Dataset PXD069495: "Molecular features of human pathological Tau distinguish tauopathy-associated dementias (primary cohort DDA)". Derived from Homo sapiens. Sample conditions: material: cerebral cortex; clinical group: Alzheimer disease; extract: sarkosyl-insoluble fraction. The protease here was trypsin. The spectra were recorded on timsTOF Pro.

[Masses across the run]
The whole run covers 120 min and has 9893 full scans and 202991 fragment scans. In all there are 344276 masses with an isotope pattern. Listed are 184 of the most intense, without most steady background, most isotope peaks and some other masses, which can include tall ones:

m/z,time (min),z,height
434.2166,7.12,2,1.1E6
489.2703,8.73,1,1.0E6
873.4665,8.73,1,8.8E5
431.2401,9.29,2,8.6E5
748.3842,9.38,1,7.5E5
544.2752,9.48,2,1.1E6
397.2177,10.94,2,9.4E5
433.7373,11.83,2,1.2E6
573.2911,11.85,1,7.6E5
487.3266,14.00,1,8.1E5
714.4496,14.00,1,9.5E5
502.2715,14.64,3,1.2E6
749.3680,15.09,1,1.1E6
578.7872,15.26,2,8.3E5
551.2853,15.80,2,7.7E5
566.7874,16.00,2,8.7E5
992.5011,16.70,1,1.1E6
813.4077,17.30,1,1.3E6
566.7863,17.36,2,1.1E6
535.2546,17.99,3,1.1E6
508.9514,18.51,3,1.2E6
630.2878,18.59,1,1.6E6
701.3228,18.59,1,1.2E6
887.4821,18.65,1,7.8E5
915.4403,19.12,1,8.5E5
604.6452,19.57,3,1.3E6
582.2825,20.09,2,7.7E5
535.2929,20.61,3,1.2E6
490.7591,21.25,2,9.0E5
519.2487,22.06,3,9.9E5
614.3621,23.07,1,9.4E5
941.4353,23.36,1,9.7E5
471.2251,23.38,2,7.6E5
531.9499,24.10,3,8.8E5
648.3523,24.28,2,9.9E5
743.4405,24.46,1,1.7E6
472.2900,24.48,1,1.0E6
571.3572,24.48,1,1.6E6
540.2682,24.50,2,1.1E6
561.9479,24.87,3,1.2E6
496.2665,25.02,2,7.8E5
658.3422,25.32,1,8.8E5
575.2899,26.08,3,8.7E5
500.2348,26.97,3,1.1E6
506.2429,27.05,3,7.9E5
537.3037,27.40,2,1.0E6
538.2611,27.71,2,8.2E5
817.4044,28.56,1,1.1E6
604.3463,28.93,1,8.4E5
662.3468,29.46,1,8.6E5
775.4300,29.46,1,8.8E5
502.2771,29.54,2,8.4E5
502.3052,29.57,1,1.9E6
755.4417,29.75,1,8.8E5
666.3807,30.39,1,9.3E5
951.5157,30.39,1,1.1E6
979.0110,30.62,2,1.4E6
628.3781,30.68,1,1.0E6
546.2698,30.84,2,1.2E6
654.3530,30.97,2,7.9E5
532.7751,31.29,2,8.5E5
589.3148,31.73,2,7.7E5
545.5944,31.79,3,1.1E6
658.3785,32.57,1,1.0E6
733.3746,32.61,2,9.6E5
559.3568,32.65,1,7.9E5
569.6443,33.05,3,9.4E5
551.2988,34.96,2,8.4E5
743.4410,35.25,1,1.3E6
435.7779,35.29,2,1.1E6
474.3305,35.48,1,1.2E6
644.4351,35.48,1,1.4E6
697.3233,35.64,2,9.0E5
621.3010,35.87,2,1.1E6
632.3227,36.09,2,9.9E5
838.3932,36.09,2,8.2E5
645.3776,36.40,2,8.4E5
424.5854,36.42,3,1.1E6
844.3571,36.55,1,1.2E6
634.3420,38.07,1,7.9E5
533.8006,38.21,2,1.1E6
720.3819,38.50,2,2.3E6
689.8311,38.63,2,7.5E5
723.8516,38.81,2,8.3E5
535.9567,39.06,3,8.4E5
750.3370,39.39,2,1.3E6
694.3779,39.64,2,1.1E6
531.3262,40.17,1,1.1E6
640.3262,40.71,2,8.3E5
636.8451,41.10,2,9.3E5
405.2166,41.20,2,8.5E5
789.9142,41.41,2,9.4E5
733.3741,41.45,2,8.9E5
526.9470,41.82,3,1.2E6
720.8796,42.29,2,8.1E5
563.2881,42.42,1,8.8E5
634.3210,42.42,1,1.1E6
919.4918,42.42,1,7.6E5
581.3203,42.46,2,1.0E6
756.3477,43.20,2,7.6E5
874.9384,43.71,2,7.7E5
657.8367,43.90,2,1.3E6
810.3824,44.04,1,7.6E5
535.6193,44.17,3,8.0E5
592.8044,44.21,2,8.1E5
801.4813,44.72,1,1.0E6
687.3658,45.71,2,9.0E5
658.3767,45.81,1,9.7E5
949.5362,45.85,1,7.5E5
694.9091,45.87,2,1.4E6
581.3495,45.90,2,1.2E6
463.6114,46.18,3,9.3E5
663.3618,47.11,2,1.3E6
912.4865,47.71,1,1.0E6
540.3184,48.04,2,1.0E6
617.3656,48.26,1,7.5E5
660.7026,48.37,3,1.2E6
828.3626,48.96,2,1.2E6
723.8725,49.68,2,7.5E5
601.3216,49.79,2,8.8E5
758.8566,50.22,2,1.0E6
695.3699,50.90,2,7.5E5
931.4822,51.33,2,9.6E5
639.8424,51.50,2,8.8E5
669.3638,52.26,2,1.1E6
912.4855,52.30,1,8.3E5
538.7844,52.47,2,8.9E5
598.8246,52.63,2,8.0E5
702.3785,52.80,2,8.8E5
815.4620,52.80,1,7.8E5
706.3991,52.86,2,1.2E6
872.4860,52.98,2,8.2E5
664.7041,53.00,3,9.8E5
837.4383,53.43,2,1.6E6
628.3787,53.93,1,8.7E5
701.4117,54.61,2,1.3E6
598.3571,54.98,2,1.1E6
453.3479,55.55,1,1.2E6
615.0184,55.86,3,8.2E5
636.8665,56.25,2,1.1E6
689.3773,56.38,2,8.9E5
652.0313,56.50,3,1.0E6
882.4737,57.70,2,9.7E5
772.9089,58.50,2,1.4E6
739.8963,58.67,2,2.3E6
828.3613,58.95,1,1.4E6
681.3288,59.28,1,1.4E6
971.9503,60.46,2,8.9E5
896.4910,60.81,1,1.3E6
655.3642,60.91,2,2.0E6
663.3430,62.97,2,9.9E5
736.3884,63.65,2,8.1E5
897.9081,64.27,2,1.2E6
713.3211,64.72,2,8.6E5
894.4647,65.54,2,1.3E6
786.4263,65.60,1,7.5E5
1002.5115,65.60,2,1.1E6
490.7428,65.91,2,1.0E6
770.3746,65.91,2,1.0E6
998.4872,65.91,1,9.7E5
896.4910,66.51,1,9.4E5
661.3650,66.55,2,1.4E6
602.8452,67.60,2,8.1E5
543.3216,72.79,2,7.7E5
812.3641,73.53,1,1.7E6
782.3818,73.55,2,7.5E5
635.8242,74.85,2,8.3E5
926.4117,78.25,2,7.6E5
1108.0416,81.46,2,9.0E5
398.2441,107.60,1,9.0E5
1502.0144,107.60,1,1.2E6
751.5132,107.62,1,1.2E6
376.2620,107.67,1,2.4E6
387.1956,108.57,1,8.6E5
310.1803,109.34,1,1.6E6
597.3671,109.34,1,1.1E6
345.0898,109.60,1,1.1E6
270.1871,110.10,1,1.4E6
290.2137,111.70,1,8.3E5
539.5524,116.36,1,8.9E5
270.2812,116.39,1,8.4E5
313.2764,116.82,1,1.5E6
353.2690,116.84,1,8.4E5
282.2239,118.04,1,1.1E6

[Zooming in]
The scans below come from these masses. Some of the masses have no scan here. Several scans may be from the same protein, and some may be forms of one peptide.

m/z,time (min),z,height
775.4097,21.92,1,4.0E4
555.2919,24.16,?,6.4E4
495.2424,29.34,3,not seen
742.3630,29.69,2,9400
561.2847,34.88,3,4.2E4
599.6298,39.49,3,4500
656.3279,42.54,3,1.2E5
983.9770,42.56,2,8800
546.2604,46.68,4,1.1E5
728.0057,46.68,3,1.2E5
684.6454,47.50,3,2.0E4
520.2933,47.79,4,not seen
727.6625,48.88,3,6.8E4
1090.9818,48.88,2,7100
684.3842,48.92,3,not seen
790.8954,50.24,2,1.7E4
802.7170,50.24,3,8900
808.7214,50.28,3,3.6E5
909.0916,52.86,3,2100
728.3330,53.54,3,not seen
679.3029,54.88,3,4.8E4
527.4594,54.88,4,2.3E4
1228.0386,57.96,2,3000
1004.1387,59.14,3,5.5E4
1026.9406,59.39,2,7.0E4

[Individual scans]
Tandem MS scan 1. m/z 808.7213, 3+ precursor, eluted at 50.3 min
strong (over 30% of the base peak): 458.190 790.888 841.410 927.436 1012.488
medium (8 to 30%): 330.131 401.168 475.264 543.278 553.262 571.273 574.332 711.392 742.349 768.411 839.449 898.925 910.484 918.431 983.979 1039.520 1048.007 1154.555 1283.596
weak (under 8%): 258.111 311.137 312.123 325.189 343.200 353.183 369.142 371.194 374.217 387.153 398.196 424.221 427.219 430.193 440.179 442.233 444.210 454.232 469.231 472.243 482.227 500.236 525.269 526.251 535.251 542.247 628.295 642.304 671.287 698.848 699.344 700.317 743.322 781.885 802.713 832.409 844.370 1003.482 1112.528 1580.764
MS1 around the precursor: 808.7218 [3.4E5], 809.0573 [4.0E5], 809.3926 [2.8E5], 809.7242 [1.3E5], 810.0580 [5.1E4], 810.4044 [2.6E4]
Annotation:
| m/z | ion |
|---|---|
| 374.217 | y3 +QAR |
| 475.264 | y4 +T |
| 574.332 | y5 +V |
| 711.392 | y6 +H |
| 768.411 | y7 +G |
| 839.449 | y8 +A |
| 910.484 | y9 +A |
| 1039.520 | y10 +E |
| 1154.555 | y11 +D |
| 1283.596 | y12 +E |
| 642.304 | y12++ |
| 698.848 | y13++ +L |
| 1580.764 | y15 +PS |
| 790.888 | y15++ |
| 841.410 | y16++ +T |
| 898.925 | y17++ +D |
| 927.436 | y18++ +G |
| 983.979 | y19++ +I |
| 1012.488 | y20++ +G |
| 1048.007 | y21++ +A |
| 1112.528 | y22++ +E |
| 330.131 | b3 +AEE |
| 401.168 | b4 +A |
| 458.190 | b5 +G |
| 571.273 | b6 +I |
| 628.295 | b7 +G |
| 743.322 | b8 +D |
| 844.370 | b9 +T |
| 781.885 | y15-H2O++ |
| 832.409 | y16-H2O++ |
| 918.431 | y18-H2O++ |
| 1003.482 | y20-H2O++ |
| 312.123 | b3-H2O |
| 440.179 | b5-H2O |
| 553.262 | b6-H2O |
| 430.193 | a5 |
| 543.278 | a6 |
| 802.713 | p-H2O+++ |
| 258.111 | int. EAG |
| 371.194 | int. EAGI |
| 387.153 | int. EEAG |
| 427.219 | int. PSLE |
| 542.247 | int. PSLED |
| 671.287 | int. PSLEDE |
| 699.344 | y13++ isotope |
Suggested sequence: AEEAGIGDTPSLEDEAAGHVTQAR
Estimated probability: 0.99

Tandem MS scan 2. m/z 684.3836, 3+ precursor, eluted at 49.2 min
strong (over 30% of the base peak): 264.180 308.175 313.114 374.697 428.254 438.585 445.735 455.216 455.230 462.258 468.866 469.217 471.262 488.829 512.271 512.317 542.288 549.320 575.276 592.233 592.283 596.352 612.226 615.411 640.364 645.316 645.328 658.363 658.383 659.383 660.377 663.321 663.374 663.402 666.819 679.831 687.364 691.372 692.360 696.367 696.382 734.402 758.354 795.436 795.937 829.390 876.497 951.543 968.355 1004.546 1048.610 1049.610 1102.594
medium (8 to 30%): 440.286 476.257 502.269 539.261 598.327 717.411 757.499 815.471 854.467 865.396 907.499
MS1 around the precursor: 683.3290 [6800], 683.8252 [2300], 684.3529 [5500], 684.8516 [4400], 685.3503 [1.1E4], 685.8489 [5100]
Annotation:
| m/z | ion |
|---|---|
| 462.258 | y4 |
| 658.383 | y6 +PV |
| 1048.610 | y9 +VYK |
| 663.321 | b7 |
| 445.735 | b9++ +VQ |
| 502.269 | b10++ +I |
| 1102.594 | b11 +V |
| 795.436 | b15++ |
| 640.364 | y6-H2O |
| 645.316 | b7-H2O |
| 795.937 | b15++ isotope |
Suggested sequence: HQ[Deamidated]PGGGKVQIVYKPVDLSK
Estimated probability: 0.40

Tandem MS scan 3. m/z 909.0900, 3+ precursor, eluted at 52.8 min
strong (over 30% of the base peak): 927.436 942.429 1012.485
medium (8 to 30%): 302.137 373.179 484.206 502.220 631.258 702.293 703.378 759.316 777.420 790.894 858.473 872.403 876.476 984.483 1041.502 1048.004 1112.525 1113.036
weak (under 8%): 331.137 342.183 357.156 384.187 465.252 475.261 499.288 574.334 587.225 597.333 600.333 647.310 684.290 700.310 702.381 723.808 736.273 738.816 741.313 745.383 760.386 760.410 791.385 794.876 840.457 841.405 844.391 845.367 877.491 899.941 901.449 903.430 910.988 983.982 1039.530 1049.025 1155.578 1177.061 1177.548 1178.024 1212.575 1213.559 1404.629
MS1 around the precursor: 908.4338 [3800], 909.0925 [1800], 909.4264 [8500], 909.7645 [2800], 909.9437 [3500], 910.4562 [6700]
Compared with scan 1, this peptide measures about 301.11 Da heavier. The peaks in common include that scan's y10, y15++, y16++, y18++, y19++, y20++, y21++ and y22++.
Annotation:
| m/z | ion |
|---|---|
| 475.261 | y4 |
| 574.334 | y5 +V |
| 1039.530 | y10 |
| 790.894 | y15++ |
| 841.405 | y16++ +T |
| 927.436 | y18++ +GD |
| 983.982 | y19++ +I |
| 1012.485 | y20++ +G |
| 1048.004 | y21++ +A |
| 1112.525 | y22++ +E |
| 1177.061 | y23++ +E |
| 1212.575 | y24++ +A |
| 302.137 | b3 +TAE |
| 373.179 | b4 +A |
| 502.220 | b5 +E |
| 631.258 | b6 +E |
| 702.293 | b7 +A |
| 759.316 | b8 +G |
| 872.403 | b9 +I |
| 484.206 | b5-H2O |
| 684.290 | b7-H2O |
| 741.313 | b8-H2O |
| 903.430 | p-NH3+++ |
| 984.483 | y19++ isotope |
| 1113.036 | y22++ isotope |
Suggested sequence: TAEAEEAGIGDTPSLEDEAAGHVTQAR
Estimated probability: 0.90

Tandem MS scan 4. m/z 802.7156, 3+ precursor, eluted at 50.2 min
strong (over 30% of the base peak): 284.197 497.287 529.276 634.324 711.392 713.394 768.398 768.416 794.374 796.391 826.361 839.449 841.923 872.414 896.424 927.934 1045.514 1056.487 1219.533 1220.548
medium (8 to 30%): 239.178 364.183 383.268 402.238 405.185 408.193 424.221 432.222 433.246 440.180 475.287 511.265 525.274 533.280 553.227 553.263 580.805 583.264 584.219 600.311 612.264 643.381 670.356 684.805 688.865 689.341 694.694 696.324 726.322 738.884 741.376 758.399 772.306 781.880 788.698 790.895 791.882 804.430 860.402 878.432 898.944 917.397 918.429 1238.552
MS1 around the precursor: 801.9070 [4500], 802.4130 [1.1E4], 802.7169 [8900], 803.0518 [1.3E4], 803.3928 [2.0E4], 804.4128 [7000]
Annotation: -
Suggested sequence: no peptide assigned

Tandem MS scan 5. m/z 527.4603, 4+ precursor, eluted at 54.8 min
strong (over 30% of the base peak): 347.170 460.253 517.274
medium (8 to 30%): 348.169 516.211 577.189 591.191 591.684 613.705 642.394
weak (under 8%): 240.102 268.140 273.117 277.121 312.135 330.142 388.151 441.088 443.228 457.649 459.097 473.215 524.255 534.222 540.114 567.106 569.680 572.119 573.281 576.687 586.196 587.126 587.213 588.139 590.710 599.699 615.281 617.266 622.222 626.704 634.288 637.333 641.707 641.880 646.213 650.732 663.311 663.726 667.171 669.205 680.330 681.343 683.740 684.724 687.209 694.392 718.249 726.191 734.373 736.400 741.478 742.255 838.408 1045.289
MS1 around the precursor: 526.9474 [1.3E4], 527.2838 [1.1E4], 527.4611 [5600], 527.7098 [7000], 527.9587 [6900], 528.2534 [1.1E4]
Annotation:
| m/z | ion |
|---|---|
| 347.170 | y3 +GDR |
| 460.253 | y4 +L |
| 517.274 | y5 +G |
| 680.330 | y6 +Y |
| 838.408 | y8 +GT |
| 587.126 | b4 |
| 599.699 | b9++ |
| 663.726 | b11++ +AG |
| 273.117 | y2-NH3 |
| 330.142 | y3-NH3 |
| 443.228 | y4-NH3 |
| 663.311 | y6-NH3 |
| 626.704 | b10-NH3++ |
| 277.121 | int. FE |
Suggested sequence: QEFEVMEDHAGTYGLGDR with an iron(III) ion in place of three protons (+52.911 Da) (unlocalised)
Estimated probability: 0.40

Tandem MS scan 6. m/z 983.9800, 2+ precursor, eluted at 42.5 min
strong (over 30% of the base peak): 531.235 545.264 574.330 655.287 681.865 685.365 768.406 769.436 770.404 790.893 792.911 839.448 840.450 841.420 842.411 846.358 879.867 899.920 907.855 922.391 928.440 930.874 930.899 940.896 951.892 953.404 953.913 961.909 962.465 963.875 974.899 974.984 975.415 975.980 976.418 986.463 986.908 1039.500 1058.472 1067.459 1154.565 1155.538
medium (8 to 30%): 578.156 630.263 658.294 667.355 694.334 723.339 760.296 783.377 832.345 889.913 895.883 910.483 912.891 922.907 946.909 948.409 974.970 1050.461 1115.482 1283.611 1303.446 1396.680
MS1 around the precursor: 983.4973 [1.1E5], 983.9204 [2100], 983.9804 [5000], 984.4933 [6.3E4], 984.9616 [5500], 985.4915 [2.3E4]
Against scan 1, this peptide measures about 457.20 Da lighter. Shared peaks include that scan's y5, y7, y8, y9, y11, y12, y15++ and y16++.
Annotation:
| m/z | ion |
|---|---|
| 574.330 | y5 |
| 768.406 | y7 +GH |
| 839.448 | y8 +A |
| 910.483 | y9 +A |
| 1154.565 | y11 +DE |
| 1283.611 | y12 +E |
| 1396.680 | y13 +L |
| 790.893 | y15++ +PS |
| 841.420 | y16++ +T |
| 928.440 | b9 |
| 889.913 | y17-H2O++ |
| 974.970 | p-H2O++ |
Suggested sequence: IGDTPSLEDEAAGHVTQAR
Estimated probability: 0.99

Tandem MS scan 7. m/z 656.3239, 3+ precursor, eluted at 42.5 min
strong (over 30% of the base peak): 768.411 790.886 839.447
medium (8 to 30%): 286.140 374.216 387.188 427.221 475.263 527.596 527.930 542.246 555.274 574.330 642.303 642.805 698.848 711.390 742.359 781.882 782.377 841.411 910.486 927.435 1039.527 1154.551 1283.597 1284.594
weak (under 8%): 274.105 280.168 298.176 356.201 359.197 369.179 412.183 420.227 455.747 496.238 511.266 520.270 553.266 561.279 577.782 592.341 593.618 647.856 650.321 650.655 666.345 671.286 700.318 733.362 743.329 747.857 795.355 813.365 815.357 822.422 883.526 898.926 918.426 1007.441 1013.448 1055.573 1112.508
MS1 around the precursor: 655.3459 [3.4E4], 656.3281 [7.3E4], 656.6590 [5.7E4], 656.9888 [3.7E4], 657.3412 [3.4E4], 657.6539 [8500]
The same neutral mass as scan 6, in a different charge state and at about the same time. Shared peaks include scan 6's y5, y7, y8, y9, y11, y12, y15++ and y16++.
Annotation:
| m/z | ion |
|---|---|
| 374.216 | y3 +QAR |
| 475.263 | y4 +T |
| 574.330 | y5 +V |
| 711.390 | y6 +H |
| 356.201 | y6++ |
| 768.411 | y7 +G |
| 839.447 | y8 +A |
| 420.227 | y8++ |
| 910.486 | y9 +A |
| 455.747 | y9++ |
| 1039.527 | y10 +E |
| 520.270 | y10++ |
| 1154.551 | y11 +D |
| 577.782 | y11++ |
| 1283.597 | y12 +E |
| 642.303 | y12++ |
| 698.848 | y13++ +L |
| 742.359 | y14++ +S |
| 790.886 | y15++ +P |
| 841.411 | y16++ +T |
| 561.279 | y16+++ |
| 898.926 | y17++ +D |
| 927.435 | y18++ +G |
| 286.140 | b3 +IGD |
| 387.188 | b4 +T |
| 822.422 | y8-NH3 |
| 511.266 | y10-H2O++ |
| 733.362 | y14-H2O++ |
| 781.882 | y15-H2O++ |
| 782.377 | y15-NH3++ |
| 918.426 | y18-H2O++ |
| 369.179 | b4-H2O |
| 553.266 | b6-H2O |
| 666.345 | b7-H2O |
| 650.321 | p-H2O+++ |
| 274.105 | int. GDT |
| 280.168 | int. PSL-H2O |
| 298.176 | int. PSL |
| 427.221 | int. PSLE |
| 542.246 | int. PSLED |
| 671.286 | int. PSLEDE |
| 642.805 | y12++ isotope |
| 650.655 | p-H2O+++ isotope |
| 1284.594 | y12 isotope |
Suggested sequence: IGDTPSLEDEAAGHVTQAR
Estimated probability: 0.99

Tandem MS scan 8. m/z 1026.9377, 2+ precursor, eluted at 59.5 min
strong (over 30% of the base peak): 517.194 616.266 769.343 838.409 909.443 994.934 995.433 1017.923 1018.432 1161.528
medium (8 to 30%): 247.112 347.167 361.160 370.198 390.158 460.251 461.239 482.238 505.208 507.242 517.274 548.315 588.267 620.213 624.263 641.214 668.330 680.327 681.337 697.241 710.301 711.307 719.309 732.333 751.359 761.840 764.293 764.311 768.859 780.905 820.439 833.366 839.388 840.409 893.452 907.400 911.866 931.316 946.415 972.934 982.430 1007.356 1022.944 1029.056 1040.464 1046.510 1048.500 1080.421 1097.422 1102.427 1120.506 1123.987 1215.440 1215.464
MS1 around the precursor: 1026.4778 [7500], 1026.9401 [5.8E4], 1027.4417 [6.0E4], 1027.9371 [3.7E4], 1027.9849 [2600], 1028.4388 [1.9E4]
Annotation:
| m/z | ion |
|---|---|
| 347.167 | y3 +GDR |
| 460.251 | y4 +L |
| 517.274 | y5 +G |
| 838.409 | y8 +GTY |
| 909.443 | y9 +A |
| 1046.510 | y10 +H |
| 1161.528 | y11 +D |
| 719.309 | y13++ +M[Oxidation]E |
| 833.366 | y15++ +EV |
| 517.194 | b4 |
| 616.266 | b5 +V |
| 1007.356 | b8 +M[Oxidation]ED |
| 1215.464 | b10 +HA |
| 710.301 | y13-H2O++ |
| 588.267 | a5 |
| 994.934 | p-CH4SO++ |
| 1017.923 | p-H2O++ |
| 1018.432 | p-NH3++ |
| 247.112 | int. VM[Oxidation] |
| 995.433 | p-CH4SO++ isotope |
Suggested sequence: [Gln->pyro-Glu]-QEFEVM[Oxidation]EDHAGTYGLGDR
Estimated probability: 0.99

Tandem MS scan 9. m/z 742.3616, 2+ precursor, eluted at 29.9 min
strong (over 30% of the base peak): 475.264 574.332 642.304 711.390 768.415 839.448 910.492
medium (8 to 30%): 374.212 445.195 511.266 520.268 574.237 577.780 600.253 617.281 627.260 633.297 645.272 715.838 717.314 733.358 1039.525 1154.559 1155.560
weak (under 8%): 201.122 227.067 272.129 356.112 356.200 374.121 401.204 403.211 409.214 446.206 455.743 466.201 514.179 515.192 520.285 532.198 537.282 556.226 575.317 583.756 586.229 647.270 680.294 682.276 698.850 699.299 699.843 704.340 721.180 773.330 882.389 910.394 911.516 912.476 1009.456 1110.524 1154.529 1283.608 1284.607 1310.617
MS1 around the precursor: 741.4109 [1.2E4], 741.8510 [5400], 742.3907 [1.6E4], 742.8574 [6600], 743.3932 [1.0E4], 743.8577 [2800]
Relative to scan 6, the neutral mass is about 483.24 Da lighter. Recurring here: that scan's y5, y7, y8, y9, y11 and y12. Moved by the same mass: scan 6's b9 to 445.195 (b4 here).
Annotation:
| m/z | ion |
|---|---|
| 374.212 | y3 +QAR |
| 475.264 | y4 +T |
| 574.332 | y5 +V |
| 711.390 | y6 +H |
| 768.415 | y7 +G |
| 839.448 | y8 +A |
| 910.492 | y9 +A |
| 455.743 | y9++ |
| 1039.525 | y10 +E |
| 520.268 | y10++ |
| 1154.559 | y11 +D |
| 577.780 | y11++ |
| 1283.608 | y12 +E |
| 642.304 | y12++ |
| 698.850 | y13++ +L |
| 201.122 | b2 +SL |
| 445.195 | b4 +ED |
| 574.237 | b5 +E |
| 645.272 | b6 +A |
| 773.330 | b8 +AG |
| 910.394 | b9 +H |
| 1009.456 | b10 +V |
| 1110.524 | b11 +T |
| 511.266 | y10-H2O++ |
| 633.297 | y12-H2O++ |
| 556.226 | b5-H2O |
| 627.260 | b6-H2O |
| 617.281 | a6 |
| 733.358 | p-H2O++ |
| 356.112 | int. EDE-H2O |
| 374.121 | int. EDE |
| 1155.560 | y11 isotope |
| 1284.607 | y12 isotope |
Suggested sequence: SLEDEAAGHVTQAR
Estimated probability: 0.99

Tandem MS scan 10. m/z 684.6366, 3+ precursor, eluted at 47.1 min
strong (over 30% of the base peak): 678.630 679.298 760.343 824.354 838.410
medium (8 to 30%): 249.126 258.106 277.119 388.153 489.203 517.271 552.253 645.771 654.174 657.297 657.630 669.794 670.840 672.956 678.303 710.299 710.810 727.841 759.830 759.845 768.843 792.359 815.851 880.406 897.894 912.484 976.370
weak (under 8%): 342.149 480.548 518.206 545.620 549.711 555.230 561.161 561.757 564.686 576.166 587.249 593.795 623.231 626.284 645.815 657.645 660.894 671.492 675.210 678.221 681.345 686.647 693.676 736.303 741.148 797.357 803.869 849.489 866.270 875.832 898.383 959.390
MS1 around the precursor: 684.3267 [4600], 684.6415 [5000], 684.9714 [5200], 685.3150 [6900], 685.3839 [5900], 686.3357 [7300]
Annotation:
| m/z | ion |
|---|---|
| 517.271 | y5 |
| 838.410 | y8 +GTY |
| 710.299 | y13++ |
| 759.830 | y14++ +V |
| 824.354 | y15++ +E |
| 897.894 | y16++ +F |
| 258.106 | b2 +QE |
| 678.303 | y13-CH4SO++ |
| 792.359 | y15-CH4SO++ |
| 815.851 | y15-NH3++ |
| 388.153 | b3-NH3 |
| 678.630 | p-H2O+++ |
Suggested sequence: QEFEVM[Oxidation]ED[Dehydrated]HAGTYGLGDR
Estimated probability: 0.20
Alternative assignments: QEFEVM[Oxidation]E[Dehydrated]DHAGTYGLGDR [0.15]
Too few site-determining ions to place the modification firmly.

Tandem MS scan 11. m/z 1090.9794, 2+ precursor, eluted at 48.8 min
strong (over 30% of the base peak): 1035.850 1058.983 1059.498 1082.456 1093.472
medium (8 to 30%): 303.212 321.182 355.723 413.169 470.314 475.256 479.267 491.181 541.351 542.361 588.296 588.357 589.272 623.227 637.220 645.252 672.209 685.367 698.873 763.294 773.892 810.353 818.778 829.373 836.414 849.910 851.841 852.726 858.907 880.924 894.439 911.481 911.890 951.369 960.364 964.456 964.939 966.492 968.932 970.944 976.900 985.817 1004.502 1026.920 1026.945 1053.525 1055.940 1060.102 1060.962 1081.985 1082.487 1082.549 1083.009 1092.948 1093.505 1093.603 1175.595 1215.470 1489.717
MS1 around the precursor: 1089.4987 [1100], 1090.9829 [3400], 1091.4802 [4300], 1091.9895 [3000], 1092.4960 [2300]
Relative to scan 8, the neutral mass is about 128.08 Da heavier. Shared peaks include that scan's b10. Shifted by that mass: that scan's y3 to 475.256 (y4 here), y8 to 966.492 (y9 here).
Annotation:
| m/z | ion |
|---|---|
| 303.212 | y2 +RK |
| 475.256 | y4 +GD |
| 588.357 | y5 +L |
| 966.492 | y9 |
| 970.944 | y17++ |
| 763.294 | b6 |
| 1215.470 | b10 |
| 1026.945 | y18-NH3++ |
| 1058.983 | p-CH4SO++ |
| 1081.985 | p-H2O++ |
| 1082.456 | p-NH3++ |
| 1082.487 | p-H2O++ isotope |
Suggested sequence: [Gln->pyro-Glu]-QEFEVM[Oxidation]EDHAGTYGLGDRK
Estimated probability: 0.90

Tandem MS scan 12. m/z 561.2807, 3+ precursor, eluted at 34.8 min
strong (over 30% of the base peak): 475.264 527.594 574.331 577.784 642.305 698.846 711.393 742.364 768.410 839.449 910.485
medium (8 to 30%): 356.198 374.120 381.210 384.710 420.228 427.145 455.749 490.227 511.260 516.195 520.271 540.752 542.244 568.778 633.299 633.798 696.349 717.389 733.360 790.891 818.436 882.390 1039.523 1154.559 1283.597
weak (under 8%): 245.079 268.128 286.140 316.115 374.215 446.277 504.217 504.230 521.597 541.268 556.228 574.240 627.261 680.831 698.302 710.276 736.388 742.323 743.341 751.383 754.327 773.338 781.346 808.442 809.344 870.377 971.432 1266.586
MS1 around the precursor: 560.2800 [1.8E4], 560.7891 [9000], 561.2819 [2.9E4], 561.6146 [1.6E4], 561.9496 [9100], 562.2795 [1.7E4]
Against scan 9, this peptide measures about 198.11 Da heavier. The peaks in common include that scan's y9++, y10, y10++, y11, y11++, y12, y12++ and y13++. Shifted by that mass: that scan's b8 to 971.432 (b10 here).
Annotation:
| m/z | ion |
|---|---|
| 374.215 | y3 +QAR |
| 475.264 | y4 +T |
| 574.331 | y5 +V |
| 711.393 | y6 +H |
| 356.198 | y6++ |
| 768.410 | y7 +G |
| 384.710 | y7++ |
| 839.449 | y8 +A |
| 420.228 | y8++ |
| 910.485 | y9 +A |
| 455.749 | y9++ |
| 1039.523 | y10 +E |
| 520.271 | y10++ |
| 1154.559 | y11 +D |
| 577.784 | y11++ |
| 1283.597 | y12 +E |
| 642.305 | y12++ |
| 698.846 | y13++ +L |
| 742.364 | y14++ +S |
| 790.891 | y15++ +P |
| 527.594 | y15+++ |
| 286.140 | b3 +TPS |
| 971.432 | b10 |
| 751.383 | y7-NH3 |
| 511.260 | y10-H2O++ |
| 568.778 | y11-H2O++ |
| 1266.586 | y12-NH3 |
| 633.299 | y12-H2O++ |
| 633.798 | y12-NH3++ |
| 733.360 | y14-H2O++ |
| 268.128 | b3-H2O |
| 381.210 | b4-H2O |
| 754.327 | b7-H2O |
| 245.079 | int. ED |
| 316.115 | int. DEA |
| 374.120 | int. EDE |
| 542.244 | int. PSLED |
Suggested sequence: TPSLEDEAAGHVTQAR
Estimated probability: 0.99

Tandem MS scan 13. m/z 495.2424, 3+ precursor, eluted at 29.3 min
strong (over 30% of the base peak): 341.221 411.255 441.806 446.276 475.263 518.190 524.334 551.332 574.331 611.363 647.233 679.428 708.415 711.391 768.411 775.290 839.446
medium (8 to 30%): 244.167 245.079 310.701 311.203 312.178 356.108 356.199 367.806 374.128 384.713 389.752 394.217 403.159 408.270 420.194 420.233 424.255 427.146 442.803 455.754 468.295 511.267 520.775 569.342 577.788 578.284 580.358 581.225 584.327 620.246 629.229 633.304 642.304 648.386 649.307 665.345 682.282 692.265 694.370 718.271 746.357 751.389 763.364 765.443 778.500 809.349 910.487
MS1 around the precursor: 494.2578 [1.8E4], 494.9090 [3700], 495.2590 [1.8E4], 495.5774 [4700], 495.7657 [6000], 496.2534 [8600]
Same neutral mass as scan 9, in a different charge state. The peaks in common include that scan's y4, y5, y6, y7, y8, y9, y11++ and y12++.
Annotation:
| m/z | ion |
|---|---|
| 475.263 | y4 |
| 574.331 | y5 +V |
| 711.391 | y6 +H |
| 356.199 | y6++ |
| 768.411 | y7 +G |
| 384.713 | y7++ |
| 839.446 | y8 +A |
| 420.233 | y8++ |
| 910.487 | y9 +A |
| 577.788 | y11++ +DE |
| 642.304 | y12++ +E |
| 694.370 | y6-NH3 |
| 751.389 | y7-NH3 |
| 511.267 | y10-H2O++ |
| 633.304 | y12-H2O++ |
| 578.284 | y11++ isotope |
Suggested sequence: SLEDEAAGHVTQAR
Estimated probability: 0.99

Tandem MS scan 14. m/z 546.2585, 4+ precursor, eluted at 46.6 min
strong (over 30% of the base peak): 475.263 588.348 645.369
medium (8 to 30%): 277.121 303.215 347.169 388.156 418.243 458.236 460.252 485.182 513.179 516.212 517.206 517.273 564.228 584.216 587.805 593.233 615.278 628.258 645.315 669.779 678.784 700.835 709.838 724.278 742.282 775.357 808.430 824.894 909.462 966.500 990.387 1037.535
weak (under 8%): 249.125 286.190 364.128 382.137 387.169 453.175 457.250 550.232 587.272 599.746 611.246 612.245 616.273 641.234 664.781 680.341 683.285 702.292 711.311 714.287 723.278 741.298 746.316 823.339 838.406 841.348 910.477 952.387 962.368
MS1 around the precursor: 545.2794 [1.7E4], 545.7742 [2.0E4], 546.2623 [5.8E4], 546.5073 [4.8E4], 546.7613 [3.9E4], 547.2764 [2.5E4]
Against scan 11, the neutral mass is about 1.06 Da heavier. Recurring here: scan 11's y2, y4, y5 and y9.
Annotation:
| m/z | ion |
|---|---|
| 303.215 | y2 +RK |
| 418.243 | y3 +D |
| 475.263 | y4 +G |
| 588.348 | y5 +L |
| 645.369 | y6 +G |
| 808.430 | y7 +Y |
| 966.500 | y9 +GT |
| 1037.535 | y10 +A |
| 587.805 | y11++ +H |
| 645.315 | y12++ +D |
| 709.838 | y13++ +E |
| 775.357 | y14++ +M |
| 824.894 | y15++ +V |
| 286.190 | y2-NH3 |
| 457.250 | y4-H2O |
| 458.236 | y4-NH3 |
| 700.835 | y13-H2O++ |
| 387.169 | b3-H2O |
| 388.156 | b3-NH3 |
| 516.212 | b4-H2O |
| 615.278 | b5-H2O |
| 746.316 | b6-H2O |
| 990.387 | b8-H2O |
| 564.228 | b9-H2O++ |
| 599.746 | b10-H2O++ |
| 628.258 | b11-H2O++ |
| 678.784 | b12-H2O++ |
| 249.125 | int. EF-CO |
| 277.121 | int. EF |
| 364.128 | int. EDH-H2O |
| 382.137 | int. EDH |
| 453.175 | int. EDHA |
| 513.179 | int. MEDH |
Suggested sequence: QEFEVMEDHAGTYGLGDRK
Estimated probability: 0.99

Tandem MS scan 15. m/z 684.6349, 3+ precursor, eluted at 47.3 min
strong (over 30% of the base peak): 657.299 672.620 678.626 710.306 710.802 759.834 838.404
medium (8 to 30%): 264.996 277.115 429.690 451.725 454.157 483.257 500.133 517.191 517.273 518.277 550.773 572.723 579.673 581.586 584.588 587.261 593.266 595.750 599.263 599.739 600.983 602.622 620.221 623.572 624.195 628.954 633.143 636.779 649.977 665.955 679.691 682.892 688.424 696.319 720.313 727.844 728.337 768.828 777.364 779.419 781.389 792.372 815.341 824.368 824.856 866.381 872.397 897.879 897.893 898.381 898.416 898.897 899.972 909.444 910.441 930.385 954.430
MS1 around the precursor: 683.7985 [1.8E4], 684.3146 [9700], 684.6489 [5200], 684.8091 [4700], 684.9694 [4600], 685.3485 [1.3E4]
Against scan 8, this peptide measures about 0.98 Da lighter. Shared peaks include that scan's y5, y8 and y9.
Annotation:
| m/z | ion |
|---|---|
| 517.273 | y5 |
| 781.389 | y7 +TY |
| 838.404 | y8 +G |
| 909.444 | y9 +A |
| 636.779 | y12++ +ED[Dehydrated]H |
| 710.306 | y13++ +M[Oxidation] |
| 759.834 | y14++ +V |
| 824.368 | y15++ +E |
| 897.893 | y16++ +F |
| 815.341 | y15-H2O++ |
| 517.191 | b4-NH3 |
| 930.385 | b17-H2O++ |
| 678.626 | p-H2O+++ |
| 710.802 | y13++ isotope |
Suggested sequence: QEFEVM[Oxidation]ED[Dehydrated]HAGTYGLGDR
Estimated probability: 0.50
Alternative assignments: QEFEVM[Oxidation]E[Dehydrated]DHAGTYGLGDR [0.35]
Too few site-determining ions to place the modification firmly.

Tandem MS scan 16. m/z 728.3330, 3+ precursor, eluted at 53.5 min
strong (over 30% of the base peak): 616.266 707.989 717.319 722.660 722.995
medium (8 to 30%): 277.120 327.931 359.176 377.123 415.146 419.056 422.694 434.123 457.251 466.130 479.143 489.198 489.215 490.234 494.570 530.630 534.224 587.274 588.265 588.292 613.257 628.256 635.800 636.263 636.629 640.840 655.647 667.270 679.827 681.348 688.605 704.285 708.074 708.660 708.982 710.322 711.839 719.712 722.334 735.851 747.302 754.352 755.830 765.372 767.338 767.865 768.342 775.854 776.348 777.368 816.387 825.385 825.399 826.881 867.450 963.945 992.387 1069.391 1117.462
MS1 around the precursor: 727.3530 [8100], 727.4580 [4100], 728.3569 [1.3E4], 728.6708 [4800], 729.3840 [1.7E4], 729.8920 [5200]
Annotation: -
Suggested sequence: no confident match

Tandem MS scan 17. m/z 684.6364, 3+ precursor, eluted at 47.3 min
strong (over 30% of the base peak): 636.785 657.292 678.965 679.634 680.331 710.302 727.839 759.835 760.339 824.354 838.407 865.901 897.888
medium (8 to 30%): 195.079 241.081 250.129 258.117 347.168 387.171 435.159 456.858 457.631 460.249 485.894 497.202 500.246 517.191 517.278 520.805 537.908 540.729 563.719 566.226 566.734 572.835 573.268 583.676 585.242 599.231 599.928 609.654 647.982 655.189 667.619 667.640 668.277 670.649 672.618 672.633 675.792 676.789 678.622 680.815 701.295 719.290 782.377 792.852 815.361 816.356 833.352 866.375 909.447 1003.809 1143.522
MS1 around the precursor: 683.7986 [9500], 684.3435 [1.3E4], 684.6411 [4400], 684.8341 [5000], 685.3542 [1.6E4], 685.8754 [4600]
Compared with scan 8, the neutral mass is about 0.97 Da lighter. Shared peaks include scan 8's y3, y4, y5, y8 and y9.
Annotation:
| m/z | ion |
|---|---|
| 347.168 | y3 +GDR |
| 460.249 | y4 +L |
| 517.278 | y5 +G |
| 680.331 | y6 +Y |
| 838.407 | y8 +GT |
| 909.447 | y9 +A |
| 1143.522 | y11 +D[Dehydrated]H |
| 636.785 | y12++ +E |
| 710.302 | y13++ +M[Oxidation] |
| 759.835 | y14++ +V |
| 824.354 | y15++ +E |
| 897.888 | y16++ +F |
| 500.246 | y5-NH3 |
| 701.295 | y13-H2O++ |
| 727.839 | y14-CH4SO++ |
| 815.361 | y15-H2O++ |
| 241.081 | b2-NH3 |
| 387.171 | b3-H2O |
| 517.191 | b4-NH3 |
| 563.719 | b9-NH3++ |
| 599.231 | b10-NH3++ |
| 678.622 | p-H2O+++ |
| 678.965 | p-NH3+++ |
| 760.339 | y14++ isotope |
Suggested sequence: QEFEVM[Oxidation]ED[Dehydrated]HAGTYGLGDR
Estimated probability: 0.80
Alternative assignments: QEFEVM[Oxidation]E[Dehydrated]DHAGTYGLGDR [0.10]
Too few site-determining ions to place the modification firmly.

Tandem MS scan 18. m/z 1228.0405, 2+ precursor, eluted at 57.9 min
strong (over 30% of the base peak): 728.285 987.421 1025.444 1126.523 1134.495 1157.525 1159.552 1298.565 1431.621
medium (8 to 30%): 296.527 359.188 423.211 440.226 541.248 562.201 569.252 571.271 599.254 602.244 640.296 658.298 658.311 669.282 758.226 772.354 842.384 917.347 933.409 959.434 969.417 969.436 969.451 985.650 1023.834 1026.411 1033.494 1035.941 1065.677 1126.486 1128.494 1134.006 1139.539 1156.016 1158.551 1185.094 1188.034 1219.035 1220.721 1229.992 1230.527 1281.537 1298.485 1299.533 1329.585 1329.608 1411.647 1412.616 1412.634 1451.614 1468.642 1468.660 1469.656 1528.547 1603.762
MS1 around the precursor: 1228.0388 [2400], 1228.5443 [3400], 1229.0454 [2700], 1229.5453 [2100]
Annotation:
| m/z | ion |
|---|---|
| 728.285 | y7 |
| 1025.444 | y10 +PSL |
| 1126.486 | y11 +T |
| 1298.565 | y13 +GD |
| 1411.647 | y14 +I |
| 1468.660 | y15 +G |
| 1134.006 | y23++ |
| 658.298 | b7 |
| 987.421 | b10 +EEA |
| 1157.525 | b12 +GI |
| 1329.585 | b14 +GD |
| 569.252 | b6-H2O |
| 640.296 | b7-H2O |
| 969.417 | b10-H2O |
| 1139.539 | b12-H2O |
| 1412.616 | b15-H2O |
| 959.434 | a10 |
| 1219.035 | p-H2O++ |
| 1469.656 | y15 isotope |
Suggested sequence: STPTAEAEEAGIGDTPSLEDEAAGH
Estimated probability: 0.90

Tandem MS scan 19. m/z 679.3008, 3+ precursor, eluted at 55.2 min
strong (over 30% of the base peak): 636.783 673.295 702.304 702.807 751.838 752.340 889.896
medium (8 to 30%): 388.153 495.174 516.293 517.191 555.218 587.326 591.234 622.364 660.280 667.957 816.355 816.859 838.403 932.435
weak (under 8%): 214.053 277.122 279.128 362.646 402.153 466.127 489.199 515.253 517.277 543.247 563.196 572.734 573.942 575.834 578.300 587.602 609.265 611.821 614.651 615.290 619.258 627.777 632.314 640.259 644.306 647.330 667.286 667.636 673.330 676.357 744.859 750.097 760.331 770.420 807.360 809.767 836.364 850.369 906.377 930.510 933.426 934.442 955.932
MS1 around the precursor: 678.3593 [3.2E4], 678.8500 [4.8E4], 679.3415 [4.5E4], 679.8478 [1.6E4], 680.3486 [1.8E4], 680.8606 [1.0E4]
Annotation:
| m/z | ion |
|---|---|
| 517.277 | y5 |
| 838.403 | y8 +GTY |
| 636.783 | y12++ |
| 702.304 | y13++ +M |
| 751.838 | y14++ +V |
| 816.355 | y15++ +E |
| 889.896 | y16++ +F |
| 627.777 | y12-H2O++ |
| 807.360 | y15-H2O++ |
| 388.153 | b3-NH3 |
| 517.191 | b4-NH3 |
| 555.218 | b9-H2O++ |
| 591.234 | b10-NH3++ |
| 619.258 | b11-H2O++ |
| 836.364 | b15-H2O++ |
| 673.295 | p-H2O+++ |
| 489.199 | int. EVME |
| 702.807 | y13++ isotope |
| 752.340 | y14++ isotope |
| 816.859 | y15++ isotope |
Suggested sequence: QEFEVMED[Dehydrated]HAGTYGLGDR
Estimated probability: 0.20
Alternative assignments: QEFEVME[Dehydrated]DHAGTYGLGDR [0.15]
Too few site-determining ions to place the modification firmly.

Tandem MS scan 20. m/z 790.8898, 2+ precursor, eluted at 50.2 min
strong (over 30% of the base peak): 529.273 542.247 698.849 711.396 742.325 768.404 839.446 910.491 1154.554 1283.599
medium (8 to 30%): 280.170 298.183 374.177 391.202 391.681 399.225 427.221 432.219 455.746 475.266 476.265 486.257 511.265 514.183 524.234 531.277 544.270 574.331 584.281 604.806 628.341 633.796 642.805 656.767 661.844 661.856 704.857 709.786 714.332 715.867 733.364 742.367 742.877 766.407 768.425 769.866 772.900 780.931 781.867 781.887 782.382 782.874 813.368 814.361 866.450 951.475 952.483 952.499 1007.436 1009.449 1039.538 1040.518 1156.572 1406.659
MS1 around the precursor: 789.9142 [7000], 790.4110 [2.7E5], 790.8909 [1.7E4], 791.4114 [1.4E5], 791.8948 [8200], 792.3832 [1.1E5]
Relative to scan 9, this peptide measures about 97.06 Da heavier. Shared peaks include scan 9's y7, y8, y9, y9++, y10, y11, y12 and y13++. Shifted by that mass: scan 9's b4 to 542.247 (b5 here), b6 to 742.325 (b7 here), b9 to 1007.436 (b10 here).
Annotation:
| m/z | ion |
|---|---|
| 475.266 | y4 |
| 574.331 | y5 +V |
| 711.396 | y6 +H |
| 768.404 | y7 +G |
| 839.446 | y8 +A |
| 910.491 | y9 +A |
| 455.746 | y9++ |
| 1039.538 | y10 +E |
| 1154.554 | y11 +D |
| 1283.599 | y12 +E |
| 698.849 | y13++ +L |
| 742.367 | y14++ +S |
| 427.221 | b4 |
| 542.247 | b5 +D |
| 742.325 | b7 +EA |
| 813.368 | b8 +A |
| 1007.436 | b10 +GH |
| 1406.659 | b14 |
| 511.265 | y10-H2O++ |
| 633.796 | y12-NH3++ |
| 733.364 | y14-H2O++ |
| 280.170 | b3-H2O |
| 524.234 | b5-H2O |
| 399.225 | a4 |
| 714.332 | a7 |
| 781.887 | p-H2O++ |
| 782.382 | p-NH3++ |
Suggested sequence: PSLEDEAAGHVTQAR
Estimated probability: 0.99

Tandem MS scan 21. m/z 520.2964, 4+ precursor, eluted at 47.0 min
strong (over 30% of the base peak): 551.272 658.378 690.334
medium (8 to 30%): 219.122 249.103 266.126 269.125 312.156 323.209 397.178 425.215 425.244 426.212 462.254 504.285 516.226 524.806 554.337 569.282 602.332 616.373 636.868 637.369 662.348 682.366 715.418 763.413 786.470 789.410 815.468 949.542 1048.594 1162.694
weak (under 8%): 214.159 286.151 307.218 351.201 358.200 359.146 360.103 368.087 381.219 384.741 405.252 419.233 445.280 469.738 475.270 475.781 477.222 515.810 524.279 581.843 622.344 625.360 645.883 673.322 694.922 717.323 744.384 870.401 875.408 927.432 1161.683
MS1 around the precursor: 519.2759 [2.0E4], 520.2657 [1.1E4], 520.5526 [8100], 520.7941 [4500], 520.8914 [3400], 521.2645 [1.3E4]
Annotation:
| m/z | ion |
|---|---|
| 462.254 | y4 |
| 658.378 | y6 +PV |
| 786.470 | y7 +K |
| 949.542 | y8 +Y |
| 475.270 | y8++ |
| 1048.594 | y9 +V |
| 524.806 | y9++ |
| 1161.683 | y10 +I |
| 694.922 | y12++ +VQ |
| 266.126 | b2 +HQ |
| 477.222 | b5 +PGG |
| 690.334 | b7 +GK[Formyl] |
| 789.410 | b8 +V |
| 384.741 | y7-H2O++ |
| 515.810 | y9-H2O++ |
| 636.868 | y11-NH3++ |
| 249.103 | b2-NH3 |
| 516.226 | b6-H2O |
| 269.125 | int. PGGG |
| 312.156 | int. PVD |
| 425.215 | int. PGGGK[Formyl] |
| 425.244 | int. PVDL |
| 504.285 | int. QIVY |
| 1162.694 | y10 isotope |
Suggested sequence: HQPGGGK[Formyl]VQIVYKPVDLSK
Estimated probability: 0.90

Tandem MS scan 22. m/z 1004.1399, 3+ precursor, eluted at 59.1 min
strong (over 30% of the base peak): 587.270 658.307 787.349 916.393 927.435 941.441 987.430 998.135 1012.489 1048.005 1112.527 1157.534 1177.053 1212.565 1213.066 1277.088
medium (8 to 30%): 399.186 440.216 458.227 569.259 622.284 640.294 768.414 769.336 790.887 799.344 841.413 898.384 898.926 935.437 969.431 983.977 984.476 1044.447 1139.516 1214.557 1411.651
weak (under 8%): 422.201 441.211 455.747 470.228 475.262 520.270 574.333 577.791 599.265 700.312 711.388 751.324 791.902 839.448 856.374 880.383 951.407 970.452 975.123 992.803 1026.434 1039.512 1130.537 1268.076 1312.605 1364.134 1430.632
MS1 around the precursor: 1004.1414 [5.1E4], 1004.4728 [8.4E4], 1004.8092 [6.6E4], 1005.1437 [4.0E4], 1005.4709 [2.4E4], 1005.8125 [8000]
Relative to scan 3, the neutral mass is about 285.15 Da heavier. Recurring here: that scan's y16++, y18++, y19++, y20++, y21++, y22++, y23++ and y24++. Moved by the same mass: scan 3's b6 to 916.393 (b9 here), b7 to 987.430 (b10 here), b8 to 1044.447 (b11 here), b9 to 1157.534 (b12 here).
Annotation:
| m/z | ion |
|---|---|
| 475.262 | y4 |
| 574.333 | y5 +V |
| 711.388 | y6 +H |
| 768.414 | y7 +G |
| 839.448 | y8 +A |
| 455.747 | y9++ +A |
| 520.270 | y10++ +E |
| 790.887 | y15++ |
| 841.413 | y16++ +T |
| 898.926 | y17++ +D |
| 927.435 | y18++ +G |
| 983.977 | y19++ +I |
| 1012.489 | y20++ +G |
| 1048.005 | y21++ +A |
| 1112.527 | y22++ +E |
| 1177.053 | y23++ +E |
| 1212.565 | y24++ +A |
| 1277.088 | y25++ +E |
| 1312.605 | y26++ +A |
| 1411.651 | y28++ +PT |
| 941.441 | y28+++ |
| 975.123 | y29+++ +T |
| 458.227 | b5 |
| 587.270 | b6 +E |
| 658.307 | b7 +A |
| 787.349 | b8 +E |
| 916.393 | b9 +E |
| 987.430 | b10 +A |
| 1044.447 | b11 +G |
| 1157.534 | b12 +I |
| 1214.557 | b13 +G |
| 1430.632 | b15 +DT |
| 1268.076 | y25-H2O++ |
| 440.216 | b5-H2O |
| 569.259 | b6-H2O |
| 640.294 | b7-H2O |
| 769.336 | b8-H2O |
| 898.384 | b9-H2O |
| 969.431 | b10-H2O |
| 1026.434 | b11-H2O |
| 1139.516 | b12-H2O |
| 998.135 | p-H2O+++ |
| 399.186 | int. PTAE |
| 470.228 | int. PTAEA |
| 599.265 | int. PTAEAE |
| 984.476 | y19++ isotope |
| 1213.066 | y24++ isotope |
Suggested sequence: STPTAEAEEAGIGDTPSLEDEAAGHVTQAR
Estimated probability: 0.99

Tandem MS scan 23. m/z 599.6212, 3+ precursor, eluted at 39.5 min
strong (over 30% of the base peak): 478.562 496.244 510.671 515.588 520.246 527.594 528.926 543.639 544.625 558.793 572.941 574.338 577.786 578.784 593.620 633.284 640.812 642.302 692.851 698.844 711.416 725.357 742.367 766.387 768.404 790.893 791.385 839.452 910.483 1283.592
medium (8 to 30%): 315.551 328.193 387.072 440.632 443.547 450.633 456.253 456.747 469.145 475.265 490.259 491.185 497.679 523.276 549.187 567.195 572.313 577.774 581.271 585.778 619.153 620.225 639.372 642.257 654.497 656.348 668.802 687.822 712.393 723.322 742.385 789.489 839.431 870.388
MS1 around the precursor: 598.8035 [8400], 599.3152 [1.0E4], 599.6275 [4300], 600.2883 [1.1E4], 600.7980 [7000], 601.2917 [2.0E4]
Compared with scan 12, the neutral mass is about 115.02 Da heavier. The peaks in common include scan 12's y9, y11++, y12, y12++, y13++, y14++, y15++ and y15+++.
Annotation:
| m/z | ion |
|---|---|
| 475.265 | y4 |
| 574.338 | y5 +V |
| 768.404 | y7 +GH |
| 839.452 | y8 +A |
| 910.483 | y9 +A |
| 577.786 | y11++ +DE |
| 1283.592 | y12 +E |
| 642.302 | y12++ |
| 698.844 | y13++ +L |
| 742.367 | y14++ +S |
| 790.893 | y15++ +P |
| 527.594 | y15+++ |
| 496.244 | b5-H2O |
| 593.620 | p-H2O+++ |
Suggested sequence: DTPSLEDEAAGHVTQAR
Estimated probability: 0.99

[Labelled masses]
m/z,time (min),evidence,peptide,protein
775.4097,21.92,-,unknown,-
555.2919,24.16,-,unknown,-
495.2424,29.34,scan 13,SLEDEAAGHVTQAR,a variant or close relative of MAPT
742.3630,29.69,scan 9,SLEDEAAGHVTQAR,a variant or close relative of MAPT
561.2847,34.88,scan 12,TPSLEDEAAGHVTQAR,a variant or close relative of MAPT
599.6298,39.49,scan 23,DTPSLEDEAAGHVTQAR,a variant or close relative of MAPT
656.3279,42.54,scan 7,IGDTPSLEDEAAGHVTQAR,a variant or close relative of MAPT
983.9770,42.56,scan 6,IGDTPSLEDEAAGHVTQAR,a variant or close relative of MAPT
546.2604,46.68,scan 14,QEFEVMEDHAGTYGLGDRK,MAPT
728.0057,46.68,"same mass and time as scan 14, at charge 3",QEFEVMEDHAGTYGLGDRK,MAPT
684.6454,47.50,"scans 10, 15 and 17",QEFEVM[Oxidation]ED[Dehydrated]HAGTYGLGDR (site uncertain),MAPT
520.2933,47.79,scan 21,HQPGGGK[Formyl]VQIVYKPVDLSK,a variant or close relative of MAPT
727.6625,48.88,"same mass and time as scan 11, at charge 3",[Gln->pyro-Glu]-QEFEVM[Oxidation]EDHAGTYGLGDRK,MAPT
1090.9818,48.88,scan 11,[Gln->pyro-Glu]-QEFEVM[Oxidation]EDHAGTYGLGDRK,MAPT
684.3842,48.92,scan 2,HQ[Deamidated]PGGGKVQIVYKPVDLSK (only a guess),"a variant or close relative of MAPT, if the peptide is right"
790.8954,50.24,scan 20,PSLEDEAAGHVTQAR,a variant or close relative of MAPT
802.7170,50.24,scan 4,unknown,-
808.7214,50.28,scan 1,AEEAGIGDTPSLEDEAAGHVTQAR,a variant or close relative of MAPT
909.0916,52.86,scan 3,TAEAEEAGIGDTPSLEDEAAGHVTQAR,a variant or close relative of MAPT
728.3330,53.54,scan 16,unknown,-
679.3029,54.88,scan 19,QEFEVMED[Dehydrated]HAGTYGLGDR (only a guess),"MAPT, if the peptide is right"
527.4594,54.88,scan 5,QEFEVMEDHAGTYGLGDR + an iron(III) ion in place of three protons (+52.911 Da) (site open) (only a guess),"MAPT, if the peptide is right"
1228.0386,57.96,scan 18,STPTAEAEEAGIGDTPSLEDEAAGH,a variant or close relative of MAPT
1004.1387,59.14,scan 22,STPTAEAEEAGIGDTPSLEDEAAGHVTQAR,a variant or close relative of MAPT
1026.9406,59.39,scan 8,[Gln->pyro-Glu]-QEFEVM[Oxidation]EDHAGTYGLGDR,MAPT

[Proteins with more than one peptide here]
- Scans 1, 3, 6, 7, 8, 9, 11, 12, 13, 14, 15, 17, 18, 20, 21, 22 and 23: 12 peptides of Microtubule-associated protein tau (MAPT, P10636) or of its close relatives. Scans 2, 5, 10 and 19 may belong here too.